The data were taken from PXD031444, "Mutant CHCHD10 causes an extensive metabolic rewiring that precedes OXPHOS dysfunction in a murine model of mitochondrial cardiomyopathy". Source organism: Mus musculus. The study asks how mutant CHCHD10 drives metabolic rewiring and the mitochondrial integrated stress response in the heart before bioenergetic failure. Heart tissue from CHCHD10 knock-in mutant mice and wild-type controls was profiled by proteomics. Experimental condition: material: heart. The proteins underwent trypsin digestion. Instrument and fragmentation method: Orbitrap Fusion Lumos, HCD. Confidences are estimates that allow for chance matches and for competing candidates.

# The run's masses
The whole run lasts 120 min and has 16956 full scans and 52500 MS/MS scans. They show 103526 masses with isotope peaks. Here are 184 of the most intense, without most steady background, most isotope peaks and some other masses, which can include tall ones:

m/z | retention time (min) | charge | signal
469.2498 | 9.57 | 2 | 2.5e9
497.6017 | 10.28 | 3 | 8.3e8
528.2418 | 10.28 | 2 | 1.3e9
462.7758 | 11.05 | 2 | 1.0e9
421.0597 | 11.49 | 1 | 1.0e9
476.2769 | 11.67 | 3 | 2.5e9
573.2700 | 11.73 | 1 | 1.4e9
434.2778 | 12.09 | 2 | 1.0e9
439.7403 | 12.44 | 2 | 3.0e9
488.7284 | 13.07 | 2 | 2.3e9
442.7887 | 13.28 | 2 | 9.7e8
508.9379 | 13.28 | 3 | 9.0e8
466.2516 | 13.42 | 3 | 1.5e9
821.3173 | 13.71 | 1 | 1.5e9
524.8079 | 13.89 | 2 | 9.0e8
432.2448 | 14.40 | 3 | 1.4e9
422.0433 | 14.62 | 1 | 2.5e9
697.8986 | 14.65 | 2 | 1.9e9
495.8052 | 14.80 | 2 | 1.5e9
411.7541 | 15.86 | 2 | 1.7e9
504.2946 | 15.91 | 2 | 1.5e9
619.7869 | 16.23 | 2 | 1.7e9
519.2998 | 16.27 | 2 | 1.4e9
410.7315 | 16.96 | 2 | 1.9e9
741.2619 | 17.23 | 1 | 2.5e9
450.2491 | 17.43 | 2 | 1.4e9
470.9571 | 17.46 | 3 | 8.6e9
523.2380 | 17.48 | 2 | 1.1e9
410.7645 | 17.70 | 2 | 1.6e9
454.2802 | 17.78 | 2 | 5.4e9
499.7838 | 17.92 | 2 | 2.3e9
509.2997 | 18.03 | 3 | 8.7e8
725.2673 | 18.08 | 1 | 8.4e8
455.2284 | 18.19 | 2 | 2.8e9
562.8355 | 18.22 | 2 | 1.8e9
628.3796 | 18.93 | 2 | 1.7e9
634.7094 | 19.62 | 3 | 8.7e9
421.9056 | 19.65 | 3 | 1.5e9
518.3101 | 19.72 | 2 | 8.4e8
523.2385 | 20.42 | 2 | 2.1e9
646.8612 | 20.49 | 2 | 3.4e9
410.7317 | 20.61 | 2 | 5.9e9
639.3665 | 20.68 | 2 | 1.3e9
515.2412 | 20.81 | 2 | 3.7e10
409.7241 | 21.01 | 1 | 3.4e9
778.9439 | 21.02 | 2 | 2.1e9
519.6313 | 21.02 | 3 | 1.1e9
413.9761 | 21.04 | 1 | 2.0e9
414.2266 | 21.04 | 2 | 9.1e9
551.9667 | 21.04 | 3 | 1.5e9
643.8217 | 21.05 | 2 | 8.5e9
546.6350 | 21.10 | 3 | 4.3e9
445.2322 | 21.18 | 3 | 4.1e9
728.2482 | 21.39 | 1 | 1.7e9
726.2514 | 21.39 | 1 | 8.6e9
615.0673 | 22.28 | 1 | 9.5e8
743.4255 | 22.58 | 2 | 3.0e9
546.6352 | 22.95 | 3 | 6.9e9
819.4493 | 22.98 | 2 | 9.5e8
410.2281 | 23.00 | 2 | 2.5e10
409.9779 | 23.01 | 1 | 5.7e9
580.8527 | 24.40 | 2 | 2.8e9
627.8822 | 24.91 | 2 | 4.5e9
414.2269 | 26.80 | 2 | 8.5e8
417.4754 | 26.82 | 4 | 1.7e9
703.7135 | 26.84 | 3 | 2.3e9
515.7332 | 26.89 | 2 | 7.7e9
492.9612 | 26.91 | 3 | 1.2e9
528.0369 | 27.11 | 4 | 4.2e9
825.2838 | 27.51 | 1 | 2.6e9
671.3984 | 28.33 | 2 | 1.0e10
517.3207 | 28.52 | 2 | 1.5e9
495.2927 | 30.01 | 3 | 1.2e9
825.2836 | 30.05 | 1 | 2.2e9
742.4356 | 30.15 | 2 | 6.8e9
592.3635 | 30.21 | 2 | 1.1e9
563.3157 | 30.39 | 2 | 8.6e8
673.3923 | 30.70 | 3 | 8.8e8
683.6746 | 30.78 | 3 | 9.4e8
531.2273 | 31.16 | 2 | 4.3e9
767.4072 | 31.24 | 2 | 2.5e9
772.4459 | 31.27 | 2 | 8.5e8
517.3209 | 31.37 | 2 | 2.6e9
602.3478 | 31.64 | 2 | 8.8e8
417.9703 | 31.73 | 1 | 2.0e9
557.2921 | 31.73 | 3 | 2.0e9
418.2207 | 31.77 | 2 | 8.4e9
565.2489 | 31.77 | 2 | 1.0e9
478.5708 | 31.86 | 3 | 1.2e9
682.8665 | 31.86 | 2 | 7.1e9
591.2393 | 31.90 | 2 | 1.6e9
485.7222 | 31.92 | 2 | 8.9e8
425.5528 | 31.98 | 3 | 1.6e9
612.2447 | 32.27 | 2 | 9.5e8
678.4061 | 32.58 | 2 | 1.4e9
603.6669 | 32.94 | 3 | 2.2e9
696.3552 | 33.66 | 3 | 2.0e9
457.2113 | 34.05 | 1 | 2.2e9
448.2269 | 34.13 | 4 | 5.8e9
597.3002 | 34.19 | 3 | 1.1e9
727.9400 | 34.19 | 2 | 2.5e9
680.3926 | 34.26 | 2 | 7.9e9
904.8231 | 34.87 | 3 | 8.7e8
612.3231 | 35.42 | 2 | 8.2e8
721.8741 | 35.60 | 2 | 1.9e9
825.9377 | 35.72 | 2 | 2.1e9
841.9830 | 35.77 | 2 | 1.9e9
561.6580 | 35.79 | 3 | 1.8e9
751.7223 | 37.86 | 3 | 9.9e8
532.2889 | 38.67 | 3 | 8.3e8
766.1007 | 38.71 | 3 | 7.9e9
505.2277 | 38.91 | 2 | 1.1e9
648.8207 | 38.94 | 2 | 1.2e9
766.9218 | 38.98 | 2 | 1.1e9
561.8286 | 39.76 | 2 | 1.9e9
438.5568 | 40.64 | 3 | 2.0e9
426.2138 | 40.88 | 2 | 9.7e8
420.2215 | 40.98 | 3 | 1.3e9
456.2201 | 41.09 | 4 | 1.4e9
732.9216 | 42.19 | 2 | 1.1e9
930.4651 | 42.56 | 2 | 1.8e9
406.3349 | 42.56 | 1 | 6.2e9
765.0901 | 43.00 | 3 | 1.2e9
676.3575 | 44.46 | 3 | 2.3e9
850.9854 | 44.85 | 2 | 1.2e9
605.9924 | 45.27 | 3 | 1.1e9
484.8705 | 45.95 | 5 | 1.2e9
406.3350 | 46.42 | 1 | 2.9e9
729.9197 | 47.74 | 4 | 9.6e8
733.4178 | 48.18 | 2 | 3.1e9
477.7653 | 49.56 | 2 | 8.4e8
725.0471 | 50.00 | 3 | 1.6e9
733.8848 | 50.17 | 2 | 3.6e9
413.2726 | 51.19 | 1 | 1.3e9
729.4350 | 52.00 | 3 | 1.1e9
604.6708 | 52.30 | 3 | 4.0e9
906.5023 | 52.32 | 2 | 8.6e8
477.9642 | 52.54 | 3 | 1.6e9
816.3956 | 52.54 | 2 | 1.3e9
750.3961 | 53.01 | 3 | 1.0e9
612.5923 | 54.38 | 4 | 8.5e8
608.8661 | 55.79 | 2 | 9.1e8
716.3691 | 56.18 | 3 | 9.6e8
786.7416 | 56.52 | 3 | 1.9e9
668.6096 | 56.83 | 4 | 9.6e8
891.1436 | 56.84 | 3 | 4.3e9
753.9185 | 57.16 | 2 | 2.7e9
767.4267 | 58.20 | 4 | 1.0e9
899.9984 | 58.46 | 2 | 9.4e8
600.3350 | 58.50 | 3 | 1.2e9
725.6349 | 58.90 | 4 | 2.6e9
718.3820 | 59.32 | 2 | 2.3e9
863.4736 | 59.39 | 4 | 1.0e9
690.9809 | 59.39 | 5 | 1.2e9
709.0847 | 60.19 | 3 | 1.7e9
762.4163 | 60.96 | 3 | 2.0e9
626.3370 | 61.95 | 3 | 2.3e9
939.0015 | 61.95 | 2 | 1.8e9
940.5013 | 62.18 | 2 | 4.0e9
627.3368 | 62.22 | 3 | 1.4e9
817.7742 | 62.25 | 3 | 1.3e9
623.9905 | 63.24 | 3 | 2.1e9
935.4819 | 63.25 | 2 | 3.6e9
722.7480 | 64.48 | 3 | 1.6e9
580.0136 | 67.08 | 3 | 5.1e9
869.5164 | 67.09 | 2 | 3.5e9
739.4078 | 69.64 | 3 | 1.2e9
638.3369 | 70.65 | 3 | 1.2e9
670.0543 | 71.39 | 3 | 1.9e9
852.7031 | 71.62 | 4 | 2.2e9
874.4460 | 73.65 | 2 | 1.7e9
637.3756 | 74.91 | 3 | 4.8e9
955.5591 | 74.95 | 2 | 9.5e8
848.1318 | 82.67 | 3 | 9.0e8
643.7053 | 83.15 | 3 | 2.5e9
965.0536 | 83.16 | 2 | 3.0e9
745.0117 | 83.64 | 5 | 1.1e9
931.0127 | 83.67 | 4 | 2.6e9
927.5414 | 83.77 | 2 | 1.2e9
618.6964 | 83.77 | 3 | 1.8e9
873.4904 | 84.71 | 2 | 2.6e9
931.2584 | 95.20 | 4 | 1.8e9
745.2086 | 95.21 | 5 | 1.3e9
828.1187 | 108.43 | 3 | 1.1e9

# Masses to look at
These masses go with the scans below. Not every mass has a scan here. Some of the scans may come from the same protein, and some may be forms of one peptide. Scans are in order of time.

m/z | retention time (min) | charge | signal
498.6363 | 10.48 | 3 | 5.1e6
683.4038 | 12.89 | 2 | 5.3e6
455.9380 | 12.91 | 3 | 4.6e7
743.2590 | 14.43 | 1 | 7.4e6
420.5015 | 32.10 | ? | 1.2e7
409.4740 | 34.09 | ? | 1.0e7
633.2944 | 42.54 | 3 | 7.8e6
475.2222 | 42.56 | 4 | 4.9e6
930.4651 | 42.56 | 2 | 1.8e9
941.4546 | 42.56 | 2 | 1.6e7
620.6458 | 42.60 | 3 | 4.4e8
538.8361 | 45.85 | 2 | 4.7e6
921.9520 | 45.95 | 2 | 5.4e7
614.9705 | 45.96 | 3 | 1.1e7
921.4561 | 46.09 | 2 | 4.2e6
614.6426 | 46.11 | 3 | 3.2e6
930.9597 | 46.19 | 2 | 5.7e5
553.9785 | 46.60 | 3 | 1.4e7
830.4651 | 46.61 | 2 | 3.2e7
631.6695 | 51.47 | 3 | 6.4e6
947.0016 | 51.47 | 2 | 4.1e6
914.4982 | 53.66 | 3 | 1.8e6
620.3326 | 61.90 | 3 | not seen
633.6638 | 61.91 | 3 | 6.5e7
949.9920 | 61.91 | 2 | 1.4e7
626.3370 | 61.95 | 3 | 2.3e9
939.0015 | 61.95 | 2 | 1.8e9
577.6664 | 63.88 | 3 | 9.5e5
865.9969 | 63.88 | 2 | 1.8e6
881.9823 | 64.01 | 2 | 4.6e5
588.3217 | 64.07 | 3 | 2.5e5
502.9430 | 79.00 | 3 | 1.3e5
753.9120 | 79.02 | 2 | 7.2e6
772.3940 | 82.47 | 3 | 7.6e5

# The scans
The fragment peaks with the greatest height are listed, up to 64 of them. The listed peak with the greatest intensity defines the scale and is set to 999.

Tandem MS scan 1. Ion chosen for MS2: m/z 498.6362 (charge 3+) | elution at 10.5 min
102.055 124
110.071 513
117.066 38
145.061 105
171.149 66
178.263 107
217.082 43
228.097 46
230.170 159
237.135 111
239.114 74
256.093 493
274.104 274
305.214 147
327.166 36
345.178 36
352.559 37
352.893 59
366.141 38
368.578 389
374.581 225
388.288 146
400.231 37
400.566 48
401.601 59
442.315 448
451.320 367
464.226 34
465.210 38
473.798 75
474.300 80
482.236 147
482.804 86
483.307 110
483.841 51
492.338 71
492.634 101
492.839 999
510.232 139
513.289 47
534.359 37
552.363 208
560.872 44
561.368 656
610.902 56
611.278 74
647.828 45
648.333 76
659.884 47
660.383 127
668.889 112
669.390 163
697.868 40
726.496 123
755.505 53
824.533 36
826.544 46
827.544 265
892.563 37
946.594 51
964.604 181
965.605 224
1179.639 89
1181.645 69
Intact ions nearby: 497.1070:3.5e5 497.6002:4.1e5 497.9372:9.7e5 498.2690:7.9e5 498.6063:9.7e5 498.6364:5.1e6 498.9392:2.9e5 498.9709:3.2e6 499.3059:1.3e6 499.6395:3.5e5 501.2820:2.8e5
Sequence: GSEVHTK[+304.2071]K[+304.2071] (confident)
From: Desmin (Des, P31001)
Peak assignments: 102.055 = E immonium, 110.071 = H immonium, 117.066 = a2, 145.061 = b2, 217.082 = int(SE), 237.135 = int(VH), 239.114 = int(HT), 256.093 = b3-H2O, 274.104 = b3, 305.214 = cleaved tag, 442.315 = y2++, 451.320 = y1, 482.236 = a5, 492.634 = parent-H2O+++, 492.839 = y3++, 510.232 = b5, 513.289 = b7-H2O++, 534.359 = int(TK[+304.2071]), 552.363 = y4-H2O++, 561.368 = y4++, 610.902 = y5++, 611.278 = b6

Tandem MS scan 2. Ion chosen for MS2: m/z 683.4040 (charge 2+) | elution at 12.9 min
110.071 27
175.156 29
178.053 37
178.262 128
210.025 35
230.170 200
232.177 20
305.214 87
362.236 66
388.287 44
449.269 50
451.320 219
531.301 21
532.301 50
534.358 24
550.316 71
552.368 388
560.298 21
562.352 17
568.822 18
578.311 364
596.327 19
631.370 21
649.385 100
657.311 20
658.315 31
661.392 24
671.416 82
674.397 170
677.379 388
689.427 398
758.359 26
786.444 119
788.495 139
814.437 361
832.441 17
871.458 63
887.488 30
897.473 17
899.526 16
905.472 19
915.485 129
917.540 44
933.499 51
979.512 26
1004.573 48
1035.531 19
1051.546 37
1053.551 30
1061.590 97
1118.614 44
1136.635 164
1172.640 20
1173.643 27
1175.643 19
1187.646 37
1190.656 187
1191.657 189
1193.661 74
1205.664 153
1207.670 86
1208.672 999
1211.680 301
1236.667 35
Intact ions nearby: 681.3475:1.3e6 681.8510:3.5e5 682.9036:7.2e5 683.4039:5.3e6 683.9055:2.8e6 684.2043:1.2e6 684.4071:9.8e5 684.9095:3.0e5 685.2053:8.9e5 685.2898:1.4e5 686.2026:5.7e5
Sequence: [+304.2071]-GSEVHTK[+304.2071] (confident)
From: Desmin (Des, P31001)
Peak assignments: 110.071 = H immonium, 305.214 = cleaved tag, 362.236 = b1, 449.269 = b2, 451.320 = y1, 534.358 = y2-H2O, 550.316 = a3, 552.368 = y2, 560.298 = b3-H2O, 578.311 = b3, 649.385 = a4, 671.416 = y3-H2O, 674.397 = parent-H2O++, 677.379 = b4, 689.427 = y3, 786.444 = a5, 788.495 = y4, 814.437 = b5, 887.488 = a6, 897.473 = b6-H2O, 899.526 = y5-H2O, 915.485 = b6, 917.540 = y5, 1004.573 = y6

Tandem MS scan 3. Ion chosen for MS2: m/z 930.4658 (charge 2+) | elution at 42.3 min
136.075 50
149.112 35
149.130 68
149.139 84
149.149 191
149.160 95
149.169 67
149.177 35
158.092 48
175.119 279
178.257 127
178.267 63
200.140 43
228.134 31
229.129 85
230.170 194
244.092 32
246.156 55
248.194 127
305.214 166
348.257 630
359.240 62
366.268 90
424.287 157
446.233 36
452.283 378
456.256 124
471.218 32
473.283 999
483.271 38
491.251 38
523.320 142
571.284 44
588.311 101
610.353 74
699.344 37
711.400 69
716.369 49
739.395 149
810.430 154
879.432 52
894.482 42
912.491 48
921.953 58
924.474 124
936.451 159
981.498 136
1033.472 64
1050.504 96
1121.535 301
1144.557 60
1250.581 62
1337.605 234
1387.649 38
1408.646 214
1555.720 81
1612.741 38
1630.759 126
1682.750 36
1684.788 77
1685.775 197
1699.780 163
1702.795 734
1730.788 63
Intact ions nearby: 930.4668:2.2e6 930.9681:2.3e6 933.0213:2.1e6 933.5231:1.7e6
Sequence: [+304.2071]-FASEANGYQDNIAR (confident)
From: Desmin (Des, P31001)
Peak assignments: 136.075 = Y immonium, 158.092 = y1-NH3, 175.119 = y1, 200.140 = int(NI-CO), 228.134 = int(NI), 229.129 = y2-NH3, 244.092 = int(QD), 246.156 = y2, 305.214 = cleaved tag, 359.240 = y3, 424.287 = a1, 452.283 = b1, 456.256 = y4-NH3, 471.218 = int(QDNI), 473.283 = y4, 523.320 = b2, 571.284 = y5-NH3, 588.311 = y5, 610.353 = b3, 699.344 = y6-NH3, 711.400 = a4, 716.369 = y6, 739.395 = b4, 810.430 = b5, 879.432 = y7, 921.953 = parent-NH3++, 924.474 = b6, 936.451 = y8, 981.498 = b7, 1033.472 = y9-NH3, 1050.504 = y9, 1121.535 = y10, 1144.557 = b8, 1250.581 = y11, 1337.605 = y12, 1387.649 = b10, 1408.646 = y13

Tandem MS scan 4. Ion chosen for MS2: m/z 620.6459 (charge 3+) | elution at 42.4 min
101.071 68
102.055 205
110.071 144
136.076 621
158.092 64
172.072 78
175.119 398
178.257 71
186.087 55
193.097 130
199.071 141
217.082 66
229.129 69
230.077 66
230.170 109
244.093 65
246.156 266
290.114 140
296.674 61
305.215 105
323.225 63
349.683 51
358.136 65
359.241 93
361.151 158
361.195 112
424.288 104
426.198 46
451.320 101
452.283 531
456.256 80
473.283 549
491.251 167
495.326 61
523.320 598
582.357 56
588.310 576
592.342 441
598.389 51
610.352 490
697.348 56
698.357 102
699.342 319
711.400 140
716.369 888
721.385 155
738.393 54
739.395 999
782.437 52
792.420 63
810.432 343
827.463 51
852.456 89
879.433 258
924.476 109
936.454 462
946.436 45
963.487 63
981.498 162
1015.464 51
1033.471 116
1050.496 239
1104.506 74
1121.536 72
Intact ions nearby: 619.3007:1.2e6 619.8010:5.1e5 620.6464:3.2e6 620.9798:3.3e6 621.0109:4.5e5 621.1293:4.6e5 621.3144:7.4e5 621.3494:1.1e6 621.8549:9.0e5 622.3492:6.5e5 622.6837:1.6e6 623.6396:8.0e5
Same neutral mass as scan 3, in a different charge state and at about the same time. The peaks in common include that scan's y3, y4, y5, y6, y7, y8, y9 and y10.
Sequence: [+304.2071]-FASEANGYQDNIAR (confident)
From: Desmin (Des, P31001)
Peak assignments: 101.071 = Q immonium, 102.055 = E immonium, 136.076 = Y immonium, 158.092 = y1-NH3, 172.072 = int(NG), 175.119 = y1, 186.087 = int(AN), 199.071 = int(SE-H2O), 217.082 = int(SE), 229.129 = y2-NH3, 230.077 = int(DN), 244.093 = int(QD), 246.156 = y2, 305.215 = cleaved tag, 349.683 = y6-H2O++, 358.136 = int(QDN), 359.241 = y3, 424.288 = a1, 452.283 = b1, 456.256 = y4-NH3, 473.283 = y4, 495.326 = a2, 523.320 = b2, 582.357 = a3, 588.310 = y5, 592.342 = b3-H2O, 610.352 = b3, 698.357 = y6-H2O, 699.342 = y6-NH3, 711.400 = a4, 716.369 = y6, 721.385 = b4-H2O, 739.395 = b4, 782.437 = a5, 792.420 = b5-H2O, 810.432 = b5, 879.433 = y7, 924.476 = b6, 936.454 = y8, 963.487 = b7-H2O, 981.498 = b7, 1033.471 = y9-NH3, 1050.496 = y9, 1104.506 = y10-NH3, 1121.536 = y10

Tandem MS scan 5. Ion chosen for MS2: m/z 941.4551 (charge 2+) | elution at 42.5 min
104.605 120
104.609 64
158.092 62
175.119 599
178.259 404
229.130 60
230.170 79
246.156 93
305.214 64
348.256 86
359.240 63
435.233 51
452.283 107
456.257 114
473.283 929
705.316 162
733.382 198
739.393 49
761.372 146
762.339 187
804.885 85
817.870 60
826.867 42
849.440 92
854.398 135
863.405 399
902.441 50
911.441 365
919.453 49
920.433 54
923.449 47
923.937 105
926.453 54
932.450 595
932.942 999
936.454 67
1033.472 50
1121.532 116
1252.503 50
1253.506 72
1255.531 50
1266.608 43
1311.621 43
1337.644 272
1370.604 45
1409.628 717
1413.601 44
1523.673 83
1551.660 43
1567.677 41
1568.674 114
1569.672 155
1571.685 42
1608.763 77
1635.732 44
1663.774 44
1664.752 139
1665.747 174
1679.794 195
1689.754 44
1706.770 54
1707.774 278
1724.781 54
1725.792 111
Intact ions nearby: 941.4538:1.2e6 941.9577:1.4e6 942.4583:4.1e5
Against scan 3, this peptide measures about 21.98 Da heavier. Recurring here: that scan's b1, y1, y2, y3, y4, y8 and y10. Moved by the same mass: scan 3's b4 to 761.372, b10 to 1409.628.
Sequence: [+304.2071]-FASEANGYQDNIAR with a sodium ion in place of a proton (+21.982 Da); the site is not settled (fairly confident)
From: Desmin (Des, P31001)
Peak assignments: 158.092 = y1-NH3, 175.119 = y1, 229.130 = y2-NH3, 246.156 = y2, 305.214 = cleaved tag, 359.240 = y3, 452.283 = b1, 456.257 = y4-NH3, 473.283 = y4, 733.382 = a4, 761.372 = b4, 932.450 = parent-H2O++, 932.942 = parent-NH3++, 936.454 = y8, 1033.472 = y9-NH3, 1121.532 = y10, 1255.531 = y11-NH3, 1409.628 = b10, 1413.601 = y13-NH3, 1523.673 = b11

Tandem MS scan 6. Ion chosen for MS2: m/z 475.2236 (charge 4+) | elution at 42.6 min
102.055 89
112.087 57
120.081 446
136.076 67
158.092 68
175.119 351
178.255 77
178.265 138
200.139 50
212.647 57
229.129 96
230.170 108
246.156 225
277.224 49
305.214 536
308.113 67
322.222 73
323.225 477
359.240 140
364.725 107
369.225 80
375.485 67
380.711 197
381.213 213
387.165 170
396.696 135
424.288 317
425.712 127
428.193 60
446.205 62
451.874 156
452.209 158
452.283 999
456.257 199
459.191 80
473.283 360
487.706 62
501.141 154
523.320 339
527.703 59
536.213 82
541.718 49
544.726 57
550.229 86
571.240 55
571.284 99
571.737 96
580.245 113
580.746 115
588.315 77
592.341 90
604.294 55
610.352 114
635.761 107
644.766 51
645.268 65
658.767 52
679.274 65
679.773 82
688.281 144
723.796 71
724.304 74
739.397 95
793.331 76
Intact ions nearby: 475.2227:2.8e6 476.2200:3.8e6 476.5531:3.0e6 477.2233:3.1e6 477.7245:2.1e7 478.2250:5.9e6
Compared with scan 3, the neutral mass is about 37.95 Da heavier. Recurring here: scan 3's b1, b2, b3, b4, y1, y2, y3 and y4.
Sequence: [+304.2071]-FASEANGYQDNIAR with a calcium ion in place of two protons (+37.947 Da) (unlocalised) (fairly confident)
From: Desmin (Des, P31001)
Peak assignments: 102.055 = E immonium, 112.087 = R-NH3 immonium, 120.081 = F immonium, 136.076 = Y immonium, 158.092 = y1-NH3, 175.119 = y1, 229.129 = y2-NH3, 246.156 = y2, 305.214 = cleaved tag, 359.240 = y3, 424.288 = a1, 452.283 = b1, 456.257 = y4-NH3, 459.191 = y7++, 473.283 = y4, 487.706 = y8++, 523.320 = b2, 536.213 = y9-NH3++, 544.726 = y9++, 571.240 = y10-H2O++, 571.737 = y10-NH3++, 580.245 = y10++, 580.746 = y10++ isotope, 592.341 = b3-H2O, 610.352 = b3, 635.761 = y11-H2O++, 644.766 = y11++, 645.268 = y11++ isotope, 679.274 = y12-H2O++, 679.773 = y12-NH3++, 688.281 = y12++, 723.796 = y13++, 724.304 = y13++ isotope, 739.397 = b4

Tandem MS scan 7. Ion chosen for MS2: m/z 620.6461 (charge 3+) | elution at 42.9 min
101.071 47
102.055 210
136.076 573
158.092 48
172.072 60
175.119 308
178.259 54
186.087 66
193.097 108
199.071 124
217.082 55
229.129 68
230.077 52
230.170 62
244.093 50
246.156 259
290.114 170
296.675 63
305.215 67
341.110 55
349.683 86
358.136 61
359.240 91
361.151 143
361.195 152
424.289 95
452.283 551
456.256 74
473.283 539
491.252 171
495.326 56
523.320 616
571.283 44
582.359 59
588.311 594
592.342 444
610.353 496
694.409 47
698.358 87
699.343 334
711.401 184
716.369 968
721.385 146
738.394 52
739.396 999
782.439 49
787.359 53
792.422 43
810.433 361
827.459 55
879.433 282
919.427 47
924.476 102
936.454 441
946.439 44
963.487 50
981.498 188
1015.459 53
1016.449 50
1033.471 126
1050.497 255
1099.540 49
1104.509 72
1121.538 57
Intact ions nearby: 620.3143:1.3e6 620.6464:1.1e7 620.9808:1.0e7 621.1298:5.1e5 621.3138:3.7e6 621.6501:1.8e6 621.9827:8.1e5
The same neutral mass as scan 3, in a different charge state. Shared peaks include scan 3's y3, y4, y5, y6, y7, y8, y9 and y10.
Sequence: [+304.2071]-FASEANGYQDNIAR (confident)
From: Desmin (Des, P31001)
Peak assignments: 101.071 = Q immonium, 102.055 = E immonium, 136.076 = Y immonium, 158.092 = y1-NH3, 172.072 = int(NG), 175.119 = y1, 186.087 = int(AN), 199.071 = int(SE-H2O), 217.082 = int(SE), 229.129 = y2-NH3, 230.077 = int(DN), 244.093 = int(QD), 246.156 = y2, 305.215 = cleaved tag, 349.683 = y6-H2O++, 358.136 = int(QDN), 359.240 = y3, 424.289 = a1, 452.283 = b1, 456.256 = y4-NH3, 473.283 = y4, 495.326 = a2, 523.320 = b2, 571.283 = y5-NH3, 582.359 = a3, 588.311 = y5, 592.342 = b3-H2O, 610.353 = b3, 698.358 = y6-H2O, 699.343 = y6-NH3, 711.401 = a4, 716.369 = y6, 721.385 = b4-H2O, 739.396 = b4, 782.439 = a5, 792.422 = b5-H2O, 810.433 = b5, 879.433 = y7, 919.427 = y8-NH3, 924.476 = b6, 936.454 = y8, 963.487 = b7-H2O, 981.498 = b7, 1033.471 = y9-NH3, 1050.497 = y9, 1104.509 = y10-NH3, 1121.538 = y10

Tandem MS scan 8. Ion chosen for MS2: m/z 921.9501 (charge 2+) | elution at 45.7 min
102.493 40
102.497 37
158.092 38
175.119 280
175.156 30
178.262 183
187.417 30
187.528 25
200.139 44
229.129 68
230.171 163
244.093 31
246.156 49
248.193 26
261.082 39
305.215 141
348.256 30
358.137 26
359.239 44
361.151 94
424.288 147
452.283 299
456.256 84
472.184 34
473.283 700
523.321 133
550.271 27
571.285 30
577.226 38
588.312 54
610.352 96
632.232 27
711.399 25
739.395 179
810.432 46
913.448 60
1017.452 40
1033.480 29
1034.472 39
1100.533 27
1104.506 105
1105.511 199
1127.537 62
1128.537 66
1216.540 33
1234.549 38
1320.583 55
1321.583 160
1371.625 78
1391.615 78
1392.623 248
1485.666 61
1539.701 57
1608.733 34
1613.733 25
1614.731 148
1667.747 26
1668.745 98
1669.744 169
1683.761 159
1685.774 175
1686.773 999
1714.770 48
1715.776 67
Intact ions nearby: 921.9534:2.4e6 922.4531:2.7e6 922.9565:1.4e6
Against scan 4, the neutral mass is about 17.03 Da lighter. Recurring here: that scan's b3, b4, b5, y1, y2, y3, y4 and y5. Moved by the same mass: that scan's y10 to 1104.506.
Sequence: [+304.2071]-FASEAN[-17.0265]GYQDNIAR (leaning)
From: Desmin (Des, P31001), if the peptide is right
Peak assignments: 158.092 = y1-NH3, 175.119 = y1, 229.129 = y2-NH3, 246.156 = y2, 305.215 = cleaved tag, 358.137 = int(QDN), 359.239 = y3, 424.288 = a1, 452.283 = b1, 456.256 = y4-NH3, 473.283 = y4, 523.321 = b2, 571.285 = y5-NH3, 588.312 = y5, 610.352 = b3, 711.399 = a4, 739.395 = b4, 810.432 = b5, 1104.506 = y10, 1127.537 = b8, 1128.537 = b8 isotope, 1320.583 = y12, 1391.615 = y13

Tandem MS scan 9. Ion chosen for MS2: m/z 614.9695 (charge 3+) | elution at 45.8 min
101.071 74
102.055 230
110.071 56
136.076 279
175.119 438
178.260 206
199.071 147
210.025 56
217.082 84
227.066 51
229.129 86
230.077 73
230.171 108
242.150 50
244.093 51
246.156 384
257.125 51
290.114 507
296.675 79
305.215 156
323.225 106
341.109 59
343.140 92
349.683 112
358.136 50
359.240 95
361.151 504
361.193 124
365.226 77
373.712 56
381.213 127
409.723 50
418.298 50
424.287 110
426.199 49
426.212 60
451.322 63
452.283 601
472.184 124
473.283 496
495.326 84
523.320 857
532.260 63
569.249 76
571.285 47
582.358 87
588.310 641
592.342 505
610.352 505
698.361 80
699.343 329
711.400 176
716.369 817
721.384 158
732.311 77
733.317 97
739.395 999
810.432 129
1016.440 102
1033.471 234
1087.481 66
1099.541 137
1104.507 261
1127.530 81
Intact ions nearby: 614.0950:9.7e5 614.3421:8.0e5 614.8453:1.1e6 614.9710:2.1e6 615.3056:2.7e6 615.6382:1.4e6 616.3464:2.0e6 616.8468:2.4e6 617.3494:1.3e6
Against scan 4, the neutral mass is about 17.03 Da lighter. The peaks in common include scan 4's b4, b5, y1, y2, y3, y4, y5 and y6. Shifted by that mass: scan 4's y9 to 1033.471, y10 to 1104.507.
Sequence: [+304.2071]-FASEAN[-17.0265]GYQDNIAR (leaning)
From: Desmin (Des, P31001), if the peptide is right
Peak assignments: 101.071 = Q immonium, 102.055 = E immonium, 136.076 = Y immonium, 175.119 = y1, 199.071 = int(SE-H2O), 217.082 = int(SE), 229.129 = y2-NH3, 230.077 = int(DN), 244.093 = int(QD), 246.156 = y2, 305.215 = cleaved tag, 349.683 = y6-H2O++, 358.136 = int(QDN), 359.240 = y3, 424.287 = a1, 452.283 = b1, 473.283 = y4, 495.326 = a2, 523.320 = b2, 571.285 = y5-NH3, 582.358 = a3, 588.310 = y5, 592.342 = b3-H2O, 610.352 = b3, 698.361 = y6-H2O, 699.343 = y6-NH3, 711.400 = a4, 716.369 = y6, 721.384 = b4-H2O, 739.395 = b4, 810.432 = b5, 1016.440 = y9-NH3, 1033.471 = y9, 1087.481 = y10-NH3, 1099.541 = a8, 1104.507 = y10, 1127.530 = b8

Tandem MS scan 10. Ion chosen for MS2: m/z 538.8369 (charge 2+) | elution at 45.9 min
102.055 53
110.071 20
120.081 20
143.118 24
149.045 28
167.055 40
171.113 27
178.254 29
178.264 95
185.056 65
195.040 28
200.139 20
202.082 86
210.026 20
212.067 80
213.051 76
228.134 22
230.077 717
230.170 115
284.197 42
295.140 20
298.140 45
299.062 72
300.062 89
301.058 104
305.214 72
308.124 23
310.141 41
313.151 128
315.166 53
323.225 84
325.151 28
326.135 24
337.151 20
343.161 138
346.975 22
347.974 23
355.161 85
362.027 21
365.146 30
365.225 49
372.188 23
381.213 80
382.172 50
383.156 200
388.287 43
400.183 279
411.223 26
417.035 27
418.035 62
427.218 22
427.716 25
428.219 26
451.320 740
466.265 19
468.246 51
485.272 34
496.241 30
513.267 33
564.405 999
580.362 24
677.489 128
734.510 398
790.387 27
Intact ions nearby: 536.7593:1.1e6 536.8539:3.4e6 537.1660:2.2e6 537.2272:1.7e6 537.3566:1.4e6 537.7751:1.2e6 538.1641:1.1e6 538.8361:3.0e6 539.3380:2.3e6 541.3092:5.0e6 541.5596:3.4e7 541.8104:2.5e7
Sequence: DNLGIIK[+304.2071] (confident)
From: Glycerol kinase (Gk, Q64516)
Peak assignments: 143.118 = int(LG-CO), 171.113 = int(LG), 200.139 = int(NL-CO), 202.082 = a2, 212.067 = b2-H2O, 213.051 = b2-NH3, 228.134 = int(NL), 230.077 = b2, 284.197 = int(LGI), 305.214 = cleaved tag, 315.166 = a3, 325.151 = b3-H2O, 326.135 = b3-NH3, 343.161 = b3, 372.188 = a4, 382.172 = b4-H2O, 383.156 = b4-NH3, 400.183 = b4, 451.320 = y1, 485.272 = a5, 496.241 = b5-NH3, 513.267 = b5, 564.405 = y2, 677.489 = y3, 734.510 = y4

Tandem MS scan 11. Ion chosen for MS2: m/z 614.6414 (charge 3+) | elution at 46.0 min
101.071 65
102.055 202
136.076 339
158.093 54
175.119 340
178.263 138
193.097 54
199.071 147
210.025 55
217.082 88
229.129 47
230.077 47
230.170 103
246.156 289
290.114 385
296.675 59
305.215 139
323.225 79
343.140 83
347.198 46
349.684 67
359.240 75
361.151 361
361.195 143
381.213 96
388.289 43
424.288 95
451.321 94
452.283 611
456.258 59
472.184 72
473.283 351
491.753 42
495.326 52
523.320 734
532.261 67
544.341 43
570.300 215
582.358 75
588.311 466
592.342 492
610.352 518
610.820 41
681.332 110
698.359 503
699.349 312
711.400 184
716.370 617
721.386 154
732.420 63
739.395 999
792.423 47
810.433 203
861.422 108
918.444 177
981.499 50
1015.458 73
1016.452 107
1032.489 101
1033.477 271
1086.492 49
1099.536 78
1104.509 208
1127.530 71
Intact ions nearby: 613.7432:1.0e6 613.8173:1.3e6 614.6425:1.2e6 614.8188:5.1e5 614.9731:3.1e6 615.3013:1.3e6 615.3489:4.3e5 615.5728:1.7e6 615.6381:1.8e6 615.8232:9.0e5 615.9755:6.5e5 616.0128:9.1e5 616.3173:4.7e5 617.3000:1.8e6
Sequence: not identified

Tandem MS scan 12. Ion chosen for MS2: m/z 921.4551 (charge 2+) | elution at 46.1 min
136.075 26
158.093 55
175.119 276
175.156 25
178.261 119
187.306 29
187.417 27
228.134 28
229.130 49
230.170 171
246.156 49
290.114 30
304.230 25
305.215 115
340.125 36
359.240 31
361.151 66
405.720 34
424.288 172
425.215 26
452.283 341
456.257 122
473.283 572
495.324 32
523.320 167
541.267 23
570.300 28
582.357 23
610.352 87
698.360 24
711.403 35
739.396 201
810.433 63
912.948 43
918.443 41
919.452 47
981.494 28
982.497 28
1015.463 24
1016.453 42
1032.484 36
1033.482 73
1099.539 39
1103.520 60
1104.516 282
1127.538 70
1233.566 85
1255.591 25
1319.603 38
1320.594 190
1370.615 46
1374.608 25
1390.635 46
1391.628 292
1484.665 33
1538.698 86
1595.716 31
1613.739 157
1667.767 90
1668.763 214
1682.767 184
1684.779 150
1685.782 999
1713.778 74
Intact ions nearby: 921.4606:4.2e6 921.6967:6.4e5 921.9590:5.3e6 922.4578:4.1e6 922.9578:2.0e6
Compared with scan 4, the neutral mass is about 18.02 Da lighter. The peaks in common include scan 4's b3, b4, b5, b7, y1, y2, y3 and y4. Moved by the same mass: that scan's y5 to 570.300, y6 to 698.360, y8 to 918.443, y9 to 1032.484, y10 to 1103.520.
Sequence: [+304.2071]-FASEANGYQD[-18.0106]NIAR (fairly confident)
From: Desmin (Des, P31001)
Peak assignments: 136.075 = Y immonium, 158.093 = y1-NH3, 175.119 = y1, 228.134 = int(NI), 229.130 = y2-NH3, 246.156 = y2, 305.215 = cleaved tag, 340.125 = int(QD[-18.0106]N), 359.240 = y3, 424.288 = a1, 452.283 = b1, 456.257 = y4-NH3, 473.283 = y4, 495.324 = a2, 523.320 = b2, 570.300 = y5, 582.357 = a3, 610.352 = b3, 698.360 = y6, 711.403 = a4, 739.396 = b4, 810.433 = b5, 912.948 = parent-NH3++, 918.443 = y8, 919.452 = y8 isotope, 981.494 = b7, 982.497 = b7 isotope, 1015.463 = y9-NH3, 1032.484 = y9, 1103.520 = y10, 1127.538 = b8-NH3, 1255.591 = b9-NH3, 1319.603 = y12, 1390.635 = y13

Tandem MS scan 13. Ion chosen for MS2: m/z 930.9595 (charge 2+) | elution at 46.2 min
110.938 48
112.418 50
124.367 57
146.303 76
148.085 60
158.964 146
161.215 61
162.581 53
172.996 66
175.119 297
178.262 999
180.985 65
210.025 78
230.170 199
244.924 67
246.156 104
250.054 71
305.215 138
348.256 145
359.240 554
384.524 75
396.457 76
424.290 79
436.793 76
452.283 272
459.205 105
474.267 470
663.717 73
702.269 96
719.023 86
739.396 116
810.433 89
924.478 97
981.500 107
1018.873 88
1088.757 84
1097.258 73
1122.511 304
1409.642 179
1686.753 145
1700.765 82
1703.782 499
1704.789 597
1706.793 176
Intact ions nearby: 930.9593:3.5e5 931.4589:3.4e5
Relative to scan 3, the neutral mass is about 0.99 Da heavier. The peaks in common include that scan's b1, b4, b5, b6, b7, y1, y2 and y3. Moved by the same mass: that scan's y4 to 474.267, y10 to 1122.511, y13 to 1409.642.
Sequence: [+304.2071]-FASEANGYQDN[+0.9840]IAR (confident)
From: Desmin (Des, P31001)
Peak assignments: 175.119 = y1, 246.156 = y2, 305.215 = cleaved tag, 359.240 = y3, 424.290 = a1, 452.283 = b1, 474.267 = y4, 739.396 = b4, 810.433 = b5, 924.478 = b6, 981.500 = b7, 1122.511 = y10, 1409.642 = y13

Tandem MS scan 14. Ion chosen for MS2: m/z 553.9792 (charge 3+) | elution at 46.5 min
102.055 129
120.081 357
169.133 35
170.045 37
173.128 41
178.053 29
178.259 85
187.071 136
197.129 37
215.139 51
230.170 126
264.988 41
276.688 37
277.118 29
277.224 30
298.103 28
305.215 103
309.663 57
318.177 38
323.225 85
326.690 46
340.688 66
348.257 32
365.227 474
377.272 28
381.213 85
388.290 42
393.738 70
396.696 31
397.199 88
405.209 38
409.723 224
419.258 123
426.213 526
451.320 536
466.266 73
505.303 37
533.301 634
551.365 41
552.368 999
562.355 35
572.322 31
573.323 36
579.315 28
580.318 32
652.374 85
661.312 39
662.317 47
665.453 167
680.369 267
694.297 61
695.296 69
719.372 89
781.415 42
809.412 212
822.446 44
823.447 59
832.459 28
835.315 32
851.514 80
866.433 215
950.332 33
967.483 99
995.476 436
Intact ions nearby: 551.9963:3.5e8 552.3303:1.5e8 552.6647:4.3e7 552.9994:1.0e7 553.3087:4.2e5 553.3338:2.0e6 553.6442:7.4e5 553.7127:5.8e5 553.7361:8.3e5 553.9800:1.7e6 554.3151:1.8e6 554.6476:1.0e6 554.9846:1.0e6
Sequence: [+304.2071]-NNFEGEITK[+304.2071] (confident)
From: Protein disulfide-isomerase (P4hb, P09103)
Peak assignments: 102.055 = E immonium, 120.081 = F immonium, 187.071 = int(EG), 197.129 = int(IT-H2O), 215.139 = int(IT), 276.688 = y2++, 277.118 = int(FE), 305.215 = cleaved tag, 419.258 = b1, 451.320 = y1, 505.303 = a2, 533.301 = b2, 552.368 = y2, 652.374 = a3, 665.453 = y3, 680.369 = b3, 781.415 = a4, 809.412 = b4, 851.514 = y5, 866.433 = b5, 967.483 = a6, 995.476 = b6

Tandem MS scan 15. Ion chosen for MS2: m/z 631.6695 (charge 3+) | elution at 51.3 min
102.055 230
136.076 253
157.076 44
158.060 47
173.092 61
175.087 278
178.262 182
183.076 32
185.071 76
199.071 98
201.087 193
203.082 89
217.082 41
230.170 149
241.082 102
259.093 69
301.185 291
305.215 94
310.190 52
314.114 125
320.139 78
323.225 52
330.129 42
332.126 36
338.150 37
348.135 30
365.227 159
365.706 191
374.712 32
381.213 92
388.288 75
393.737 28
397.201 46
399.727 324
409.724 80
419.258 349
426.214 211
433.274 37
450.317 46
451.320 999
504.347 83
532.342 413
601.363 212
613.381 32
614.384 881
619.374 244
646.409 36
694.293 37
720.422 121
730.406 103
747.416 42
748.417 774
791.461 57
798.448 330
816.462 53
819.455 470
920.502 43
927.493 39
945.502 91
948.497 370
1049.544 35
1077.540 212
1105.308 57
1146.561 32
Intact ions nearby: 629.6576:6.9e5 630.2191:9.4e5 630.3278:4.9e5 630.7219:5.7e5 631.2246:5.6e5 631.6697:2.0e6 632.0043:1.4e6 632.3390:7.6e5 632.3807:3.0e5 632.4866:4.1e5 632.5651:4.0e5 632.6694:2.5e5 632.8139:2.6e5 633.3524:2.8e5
Sequence: [+304.2071]-NISEAEEW[+15.9949]YK[+304.2071] (fairly confident)
From: Desmin (Des, P31001)
Peak assignments: 102.055 = E immonium, 136.076 = Y immonium, 173.092 = int(EA-CO), 183.076 = int(EA-H2O), 199.071 = int(SE-H2O), 201.087 = int(EA), 217.082 = int(SE), 241.082 = int(EE-H2O), 259.093 = int(EE), 305.215 = cleaved tag, 314.114 = int(EW[+15.9949]-H2O), 330.129 = int(EAE), 332.126 = int(EW[+15.9949]), 419.258 = b1, 451.320 = y1, 504.347 = a2, 532.342 = b2, 601.363 = b3-H2O, 614.384 = y2, 619.374 = b3, 720.422 = a4, 730.406 = b4-H2O, 748.417 = b4, 791.461 = a5, 798.448 = y3-H2O, 816.462 = y3, 819.455 = b5, 920.502 = a6, 927.493 = y4-H2O, 945.502 = y4, 948.497 = b6, 1049.544 = a7, 1077.540 = b7

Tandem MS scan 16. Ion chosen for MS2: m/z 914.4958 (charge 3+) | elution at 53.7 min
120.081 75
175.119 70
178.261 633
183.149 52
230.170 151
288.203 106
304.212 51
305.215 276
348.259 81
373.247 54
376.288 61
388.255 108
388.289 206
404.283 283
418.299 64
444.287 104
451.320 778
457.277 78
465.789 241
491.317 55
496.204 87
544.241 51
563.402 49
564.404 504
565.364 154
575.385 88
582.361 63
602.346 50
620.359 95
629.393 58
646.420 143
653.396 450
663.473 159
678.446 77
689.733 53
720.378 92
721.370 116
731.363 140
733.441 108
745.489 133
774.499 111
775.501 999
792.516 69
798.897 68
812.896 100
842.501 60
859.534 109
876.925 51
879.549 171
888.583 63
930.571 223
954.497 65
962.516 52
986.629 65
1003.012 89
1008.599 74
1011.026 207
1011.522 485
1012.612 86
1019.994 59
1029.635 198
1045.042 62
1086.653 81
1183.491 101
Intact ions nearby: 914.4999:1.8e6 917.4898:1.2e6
Sequence: GYK[+304.2071]PPDEGPSEYQTIPLNK[+304.2071] (confident)
From: COP9 signalosome complex subunit 5 (Cops5, O35864)
Peak assignments: 305.215 = cleaved tag, 388.255 = y4++, 451.320 = y1, 496.204 = int(PPDEG), 565.364 = y2, 653.396 = b3, 678.446 = y3, 731.363 = b11++, 775.501 = y4, 812.896 = b12++, 876.925 = b13++, 888.583 = y5, 1045.042 = y16++

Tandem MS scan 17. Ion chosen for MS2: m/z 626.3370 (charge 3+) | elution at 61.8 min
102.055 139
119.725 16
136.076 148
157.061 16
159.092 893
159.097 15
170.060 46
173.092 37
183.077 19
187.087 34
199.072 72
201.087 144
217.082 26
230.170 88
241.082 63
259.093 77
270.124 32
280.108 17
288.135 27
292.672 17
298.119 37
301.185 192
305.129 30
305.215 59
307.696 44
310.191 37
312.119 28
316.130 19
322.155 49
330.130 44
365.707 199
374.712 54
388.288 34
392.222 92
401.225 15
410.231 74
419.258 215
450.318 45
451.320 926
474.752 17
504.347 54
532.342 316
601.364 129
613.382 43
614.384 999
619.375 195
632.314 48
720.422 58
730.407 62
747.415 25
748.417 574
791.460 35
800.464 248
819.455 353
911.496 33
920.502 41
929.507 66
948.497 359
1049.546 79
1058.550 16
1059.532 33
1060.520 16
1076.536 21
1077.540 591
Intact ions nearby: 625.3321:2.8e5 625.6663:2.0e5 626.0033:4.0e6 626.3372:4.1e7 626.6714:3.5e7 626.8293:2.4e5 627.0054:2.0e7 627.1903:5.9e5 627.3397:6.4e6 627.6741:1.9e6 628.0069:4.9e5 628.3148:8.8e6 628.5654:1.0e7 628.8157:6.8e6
Relative to scan 15, the neutral mass is about 16.00 Da lighter. Shared peaks include that scan's b2, b3, b4, b5, b6, b7, y1 and y2. Shifted by that mass: that scan's y3 to 800.464, y4 to 929.507.
Sequence: [+304.2071]-NISEAEEWYK[+304.2071] (confident)
From: Desmin (Des, P31001)
Peak assignments: 102.055 = E immonium, 136.076 = Y immonium, 159.092 = W immonium, 173.092 = int(EA-CO), 183.077 = int(EA-H2O), 199.072 = int(SE-H2O), 201.087 = int(EA), 217.082 = int(SE), 241.082 = int(EE-H2O), 259.093 = int(EE), 288.135 = int(EW-CO), 298.119 = int(EW-H2O), 305.215 = cleaved tag, 307.696 = y2++, 312.119 = int(EAE-H2O), 316.130 = int(EW), 330.130 = int(EAE), 392.222 = y3-NH3++, 419.258 = b1, 451.320 = y1, 504.347 = a2, 532.342 = b2, 601.364 = b3-H2O, 614.384 = y2, 619.375 = b3, 720.422 = a4, 730.407 = b4-H2O, 748.417 = b4, 791.460 = a5, 800.464 = y3, 819.455 = b5, 911.496 = y4-H2O, 920.502 = a6, 929.507 = y4, 948.497 = b6, 1049.546 = a7, 1058.550 = y5, 1059.532 = b7-H2O, 1060.520 = b7-NH3, 1077.540 = b7

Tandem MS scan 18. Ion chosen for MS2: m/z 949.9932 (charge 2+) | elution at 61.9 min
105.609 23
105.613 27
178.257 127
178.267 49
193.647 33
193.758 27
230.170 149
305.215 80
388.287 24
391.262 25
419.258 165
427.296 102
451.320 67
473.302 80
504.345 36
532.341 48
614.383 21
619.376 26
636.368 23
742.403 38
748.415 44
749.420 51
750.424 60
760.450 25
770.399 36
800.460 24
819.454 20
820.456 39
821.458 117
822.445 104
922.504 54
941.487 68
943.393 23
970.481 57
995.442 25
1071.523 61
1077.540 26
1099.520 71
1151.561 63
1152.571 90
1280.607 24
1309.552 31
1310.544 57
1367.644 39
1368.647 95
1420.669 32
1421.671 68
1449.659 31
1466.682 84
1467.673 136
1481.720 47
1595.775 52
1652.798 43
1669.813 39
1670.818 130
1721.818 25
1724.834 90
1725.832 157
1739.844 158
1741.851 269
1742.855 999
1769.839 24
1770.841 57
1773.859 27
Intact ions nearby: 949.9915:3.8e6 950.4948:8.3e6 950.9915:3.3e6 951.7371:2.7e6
Against scan 17, this peptide measures about 21.98 Da heavier. Recurring here: that scan's b1, b2, b3, b4, b5, y1, y2 and y3. Shifted by that mass: scan 17's b6 to 970.481, b7 to 1099.520.
Sequence: [+304.2071]-NISEAEEWYK[+304.2071] with a sodium ion in place of a proton (+21.982 Da); the site is not settled (fairly confident)
From: Desmin (Des, P31001)
Peak assignments: 305.215 = cleaved tag, 391.262 = a1, 419.258 = b1, 451.320 = y1, 504.345 = a2, 532.341 = b2, 614.383 = y2, 619.376 = b3, 748.415 = b4, 800.460 = y3, 819.454 = b5, 970.481 = b6, 1071.523 = a7, 1099.520 = b7, 1151.561 = y6, 1280.607 = y7, 1367.644 = y8

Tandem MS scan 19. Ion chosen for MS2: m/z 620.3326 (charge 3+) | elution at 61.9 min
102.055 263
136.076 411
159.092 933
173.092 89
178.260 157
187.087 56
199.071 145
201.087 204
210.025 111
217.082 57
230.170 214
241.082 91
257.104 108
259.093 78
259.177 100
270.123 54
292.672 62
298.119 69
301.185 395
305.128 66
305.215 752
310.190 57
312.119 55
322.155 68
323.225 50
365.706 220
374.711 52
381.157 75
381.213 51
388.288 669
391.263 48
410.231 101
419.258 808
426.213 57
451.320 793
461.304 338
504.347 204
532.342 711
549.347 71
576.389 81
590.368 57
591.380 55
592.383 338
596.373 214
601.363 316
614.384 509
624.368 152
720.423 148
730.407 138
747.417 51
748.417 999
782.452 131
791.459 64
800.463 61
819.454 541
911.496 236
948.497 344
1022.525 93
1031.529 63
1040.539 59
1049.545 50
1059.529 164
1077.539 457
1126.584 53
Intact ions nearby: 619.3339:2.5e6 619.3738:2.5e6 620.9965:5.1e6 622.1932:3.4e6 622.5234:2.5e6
Sequence: unknown

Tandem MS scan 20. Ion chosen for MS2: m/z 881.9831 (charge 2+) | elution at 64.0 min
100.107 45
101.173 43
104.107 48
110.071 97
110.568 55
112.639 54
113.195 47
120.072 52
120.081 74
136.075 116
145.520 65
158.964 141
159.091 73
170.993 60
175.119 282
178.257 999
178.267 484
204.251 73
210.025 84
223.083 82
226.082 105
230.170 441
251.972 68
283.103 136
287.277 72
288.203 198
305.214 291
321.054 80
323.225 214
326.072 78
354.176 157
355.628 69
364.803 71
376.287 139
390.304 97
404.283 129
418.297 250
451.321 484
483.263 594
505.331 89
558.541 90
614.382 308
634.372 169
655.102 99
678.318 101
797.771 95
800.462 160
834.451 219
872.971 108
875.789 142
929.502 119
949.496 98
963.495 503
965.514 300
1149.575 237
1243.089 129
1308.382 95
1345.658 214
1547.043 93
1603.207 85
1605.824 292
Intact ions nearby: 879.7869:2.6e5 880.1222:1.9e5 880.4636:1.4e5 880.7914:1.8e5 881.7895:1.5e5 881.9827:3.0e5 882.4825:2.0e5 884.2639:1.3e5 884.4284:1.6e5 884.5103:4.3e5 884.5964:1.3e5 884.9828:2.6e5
Relative to scan 17, the neutral mass is about 114.04 Da lighter. The peaks in common include that scan's y1, y2, y3 and y4. Shifted by that mass: scan 17's b2 to 418.297 (b1 here), b3 to 505.331 (b2 here), b4 to 634.372 (b3 here), b6 to 834.451 (b5 here), b7 to 963.495 (b6 here).
Sequence: [+304.2071]-ISEAEEWYK[+304.2071] (confident)
From: Desmin (Des, P31001)
Peak assignments: 136.075 = Y immonium, 159.091 = W immonium, 305.214 = cleaved tag, 390.304 = a1, 418.297 = b1, 451.321 = y1, 505.331 = b2, 614.382 = y2, 634.372 = b3, 800.462 = y3, 834.451 = b5, 872.971 = parent-H2O++, 929.502 = y4, 963.495 = b6, 1149.575 = b7, 1345.658 = y8

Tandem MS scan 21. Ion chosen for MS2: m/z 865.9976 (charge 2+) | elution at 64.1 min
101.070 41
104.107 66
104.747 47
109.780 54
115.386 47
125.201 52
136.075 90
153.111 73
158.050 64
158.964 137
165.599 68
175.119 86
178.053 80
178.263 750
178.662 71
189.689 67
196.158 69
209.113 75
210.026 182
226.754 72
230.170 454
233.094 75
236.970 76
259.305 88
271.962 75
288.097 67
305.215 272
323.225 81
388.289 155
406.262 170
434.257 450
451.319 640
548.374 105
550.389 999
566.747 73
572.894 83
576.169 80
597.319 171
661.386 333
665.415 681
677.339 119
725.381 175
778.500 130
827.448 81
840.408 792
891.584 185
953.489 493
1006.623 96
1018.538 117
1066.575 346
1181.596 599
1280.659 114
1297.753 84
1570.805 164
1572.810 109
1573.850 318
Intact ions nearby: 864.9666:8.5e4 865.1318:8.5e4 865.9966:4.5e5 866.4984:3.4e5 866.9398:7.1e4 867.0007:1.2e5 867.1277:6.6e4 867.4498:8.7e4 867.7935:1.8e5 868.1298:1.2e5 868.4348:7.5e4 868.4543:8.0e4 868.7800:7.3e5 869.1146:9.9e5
Sequence: [+304.2071]-EYQDLLN[+0.9840]VK[+304.2071] (confident)
From: Desmin (Des, P31001) (or a close relative)
Peak assignments: 101.070 = Q immonium, 136.075 = Y immonium, 305.215 = cleaved tag, 406.262 = a1, 434.257 = b1, 451.319 = y1, 550.389 = y2, 597.319 = b2, 665.415 = y3, 725.381 = b3, 778.500 = y4, 840.408 = b4, 891.584 = y5, 953.489 = b5, 1066.575 = b6, 1181.596 = b7, 1280.659 = b8

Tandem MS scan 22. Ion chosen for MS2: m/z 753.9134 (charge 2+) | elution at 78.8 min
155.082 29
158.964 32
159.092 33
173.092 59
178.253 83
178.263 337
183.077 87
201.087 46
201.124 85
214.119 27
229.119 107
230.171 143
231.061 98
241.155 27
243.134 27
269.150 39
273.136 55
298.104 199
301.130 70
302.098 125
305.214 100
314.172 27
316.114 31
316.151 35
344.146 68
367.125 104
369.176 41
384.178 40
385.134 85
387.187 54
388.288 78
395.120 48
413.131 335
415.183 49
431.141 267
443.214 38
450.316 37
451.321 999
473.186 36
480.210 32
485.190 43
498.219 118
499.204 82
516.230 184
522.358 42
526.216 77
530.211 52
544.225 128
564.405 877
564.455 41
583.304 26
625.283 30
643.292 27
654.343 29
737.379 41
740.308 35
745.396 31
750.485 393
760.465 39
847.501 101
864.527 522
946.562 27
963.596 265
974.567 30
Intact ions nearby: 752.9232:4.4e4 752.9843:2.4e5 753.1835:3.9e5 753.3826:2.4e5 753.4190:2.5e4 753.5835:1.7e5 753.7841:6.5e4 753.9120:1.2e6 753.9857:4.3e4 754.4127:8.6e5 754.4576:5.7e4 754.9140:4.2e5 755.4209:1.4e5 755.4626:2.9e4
Sequence: EADDIVNWLK[+304.2071] (confident)
From: Protein disulfide-isomerase (P4hb, P09103)
Peak assignments: 159.092 = W immonium, 173.092 = a2, 183.077 = b2-H2O, 201.087 = b2, 201.124 = int(DI-CO), 214.119 = int(VN), 229.119 = int(DI), 231.061 = int(DD), 273.136 = int(NW-CO), 298.104 = b3-H2O, 301.130 = int(NW), 302.098 = int(ADD), 305.214 = cleaved tag, 316.114 = b3, 344.146 = int(DDI), 413.131 = b4-H2O, 415.183 = int(ADDI), 431.141 = b4, 443.214 = int(DDIV), 451.321 = y1, 516.230 = a5, 526.216 = b5-H2O, 544.225 = b5, 564.405 = y2, 625.283 = b6-H2O, 643.292 = b6, 740.308 = b7-NH3, 745.396 = parent-NH3++, 750.485 = y3, 847.501 = y4-NH3, 864.527 = y4, 946.562 = y5-NH3, 963.596 = y5

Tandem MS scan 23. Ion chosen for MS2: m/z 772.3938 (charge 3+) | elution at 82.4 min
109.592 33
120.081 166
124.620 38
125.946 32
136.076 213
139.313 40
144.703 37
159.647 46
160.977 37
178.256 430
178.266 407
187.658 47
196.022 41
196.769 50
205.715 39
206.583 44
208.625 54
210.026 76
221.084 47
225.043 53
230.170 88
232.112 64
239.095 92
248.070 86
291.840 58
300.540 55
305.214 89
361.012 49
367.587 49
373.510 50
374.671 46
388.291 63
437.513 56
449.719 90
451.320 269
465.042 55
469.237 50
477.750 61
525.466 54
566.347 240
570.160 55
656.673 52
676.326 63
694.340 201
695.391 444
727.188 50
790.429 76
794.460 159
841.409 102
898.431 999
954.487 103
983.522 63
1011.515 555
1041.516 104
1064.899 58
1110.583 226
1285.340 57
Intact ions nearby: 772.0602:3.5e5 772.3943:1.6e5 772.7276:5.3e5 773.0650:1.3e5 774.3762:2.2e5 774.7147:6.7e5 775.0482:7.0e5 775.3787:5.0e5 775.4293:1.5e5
Sequence: no confident match
Several fragments fit a peptide of similar m/z: [+304.2071]-EMEFGIVYSC[+57.0215]VEDK[+304.2071] (3+), giving 451.320 = y1, 566.347 = y2, 694.340 = b3, 695.391 = y3, 794.460 = y4, 841.409 = b4, 898.431 = b5, 954.487 = y5, 1011.515 = b6, 1041.516 = y6, 1110.583 = b7

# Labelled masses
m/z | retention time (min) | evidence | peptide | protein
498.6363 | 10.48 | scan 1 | GSEVHTK[+304.2071]K[+304.2071] | Des
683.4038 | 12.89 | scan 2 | [+304.2071]-GSEVHTK[+304.2071] | Des
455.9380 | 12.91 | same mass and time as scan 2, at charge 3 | [+304.2071]-GSEVHTK[+304.2071] | Des
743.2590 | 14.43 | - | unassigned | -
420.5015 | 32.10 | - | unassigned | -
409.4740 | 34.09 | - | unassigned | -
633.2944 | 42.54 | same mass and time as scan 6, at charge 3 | [+304.2071]-FASEANGYQDNIAR plus a calcium ion in place of two protons (+37.947 Da), site not determined | Des
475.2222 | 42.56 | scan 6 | [+304.2071]-FASEANGYQDNIAR, carrying a calcium ion in place of two protons (+37.947 Da) at an undetermined site | Des
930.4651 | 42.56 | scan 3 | [+304.2071]-FASEANGYQDNIAR | Des
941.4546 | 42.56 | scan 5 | [+304.2071]-FASEANGYQDNIAR plus a sodium ion in place of a proton (+21.982 Da), site not determined | Des
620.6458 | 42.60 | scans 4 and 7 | [+304.2071]-FASEANGYQDNIAR | Des
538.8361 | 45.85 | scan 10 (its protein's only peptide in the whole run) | DNLGIIK[+304.2071] | Gk (rests on one peptide)
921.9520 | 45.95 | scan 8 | [+304.2071]-FASEAN[-17.0265]GYQDNIAR (uncertain) | Des, if the peptide is right
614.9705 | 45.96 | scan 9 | [+304.2071]-FASEAN[-17.0265]GYQDNIAR (uncertain) | Des, if the peptide is right
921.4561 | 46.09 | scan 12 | [+304.2071]-FASEANGYQD[-18.0106]NIAR | Des
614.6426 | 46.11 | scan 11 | unassigned | -
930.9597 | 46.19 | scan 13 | [+304.2071]-FASEANGYQDN[+0.9840]IAR | Des
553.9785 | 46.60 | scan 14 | [+304.2071]-NNFEGEITK[+304.2071] | P4hb
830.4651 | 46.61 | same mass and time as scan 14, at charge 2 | [+304.2071]-NNFEGEITK[+304.2071] | P4hb
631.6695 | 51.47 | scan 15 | [+304.2071]-NISEAEEW[+15.9949]YK[+304.2071] | Des
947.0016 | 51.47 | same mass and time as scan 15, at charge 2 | [+304.2071]-NISEAEEW[+15.9949]YK[+304.2071] | Des
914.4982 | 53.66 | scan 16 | GYK[+304.2071]PPDEGPSEYQTIPLNK[+304.2071] | Cops5
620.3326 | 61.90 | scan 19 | unassigned | -
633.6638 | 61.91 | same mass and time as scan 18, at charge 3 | [+304.2071]-NISEAEEWYK[+304.2071] and a sodium ion in place of a proton (+21.982 Da), position not fixed by the fragments | Des
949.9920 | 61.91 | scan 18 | [+304.2071]-NISEAEEWYK[+304.2071] and a sodium ion in place of a proton (+21.982 Da), position not fixed by the fragments | Des
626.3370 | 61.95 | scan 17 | [+304.2071]-NISEAEEWYK[+304.2071] | Des
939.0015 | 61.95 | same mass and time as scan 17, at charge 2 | [+304.2071]-NISEAEEWYK[+304.2071] | Des
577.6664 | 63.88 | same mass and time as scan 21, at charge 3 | [+304.2071]-EYQDLLN[+0.9840]VK[+304.2071] | Des (or a close relative)
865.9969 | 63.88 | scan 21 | [+304.2071]-EYQDLLN[+0.9840]VK[+304.2071] | Des (or a close relative)
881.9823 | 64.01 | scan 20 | [+304.2071]-ISEAEEWYK[+304.2071] | Des
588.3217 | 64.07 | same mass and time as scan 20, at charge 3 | [+304.2071]-ISEAEEWYK[+304.2071] | Des
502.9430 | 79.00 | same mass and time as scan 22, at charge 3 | EADDIVNWLK[+304.2071] | P4hb
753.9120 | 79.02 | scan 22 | EADDIVNWLK[+304.2071] | P4hb
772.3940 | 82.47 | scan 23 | unassigned | -

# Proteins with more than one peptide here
- Scans 1, 2, 3, 4, 5, 6, 7, 12, 13, 15, 17, 18, 20 and 21: 6 peptides of Desmin (Des, P31001). These scans cover residues 287-296, 355-368, 386-394 and 436-443 of its 469 residues. 1 of the peptides could also come from a close relative. Scans 8 and 9 may belong here too.
- Scans 14 and 22: 2 peptides of Protein disulfide-isomerase (P4hb, P09103). These scans cover residues 123-132 and 216-224 of its 509 residues.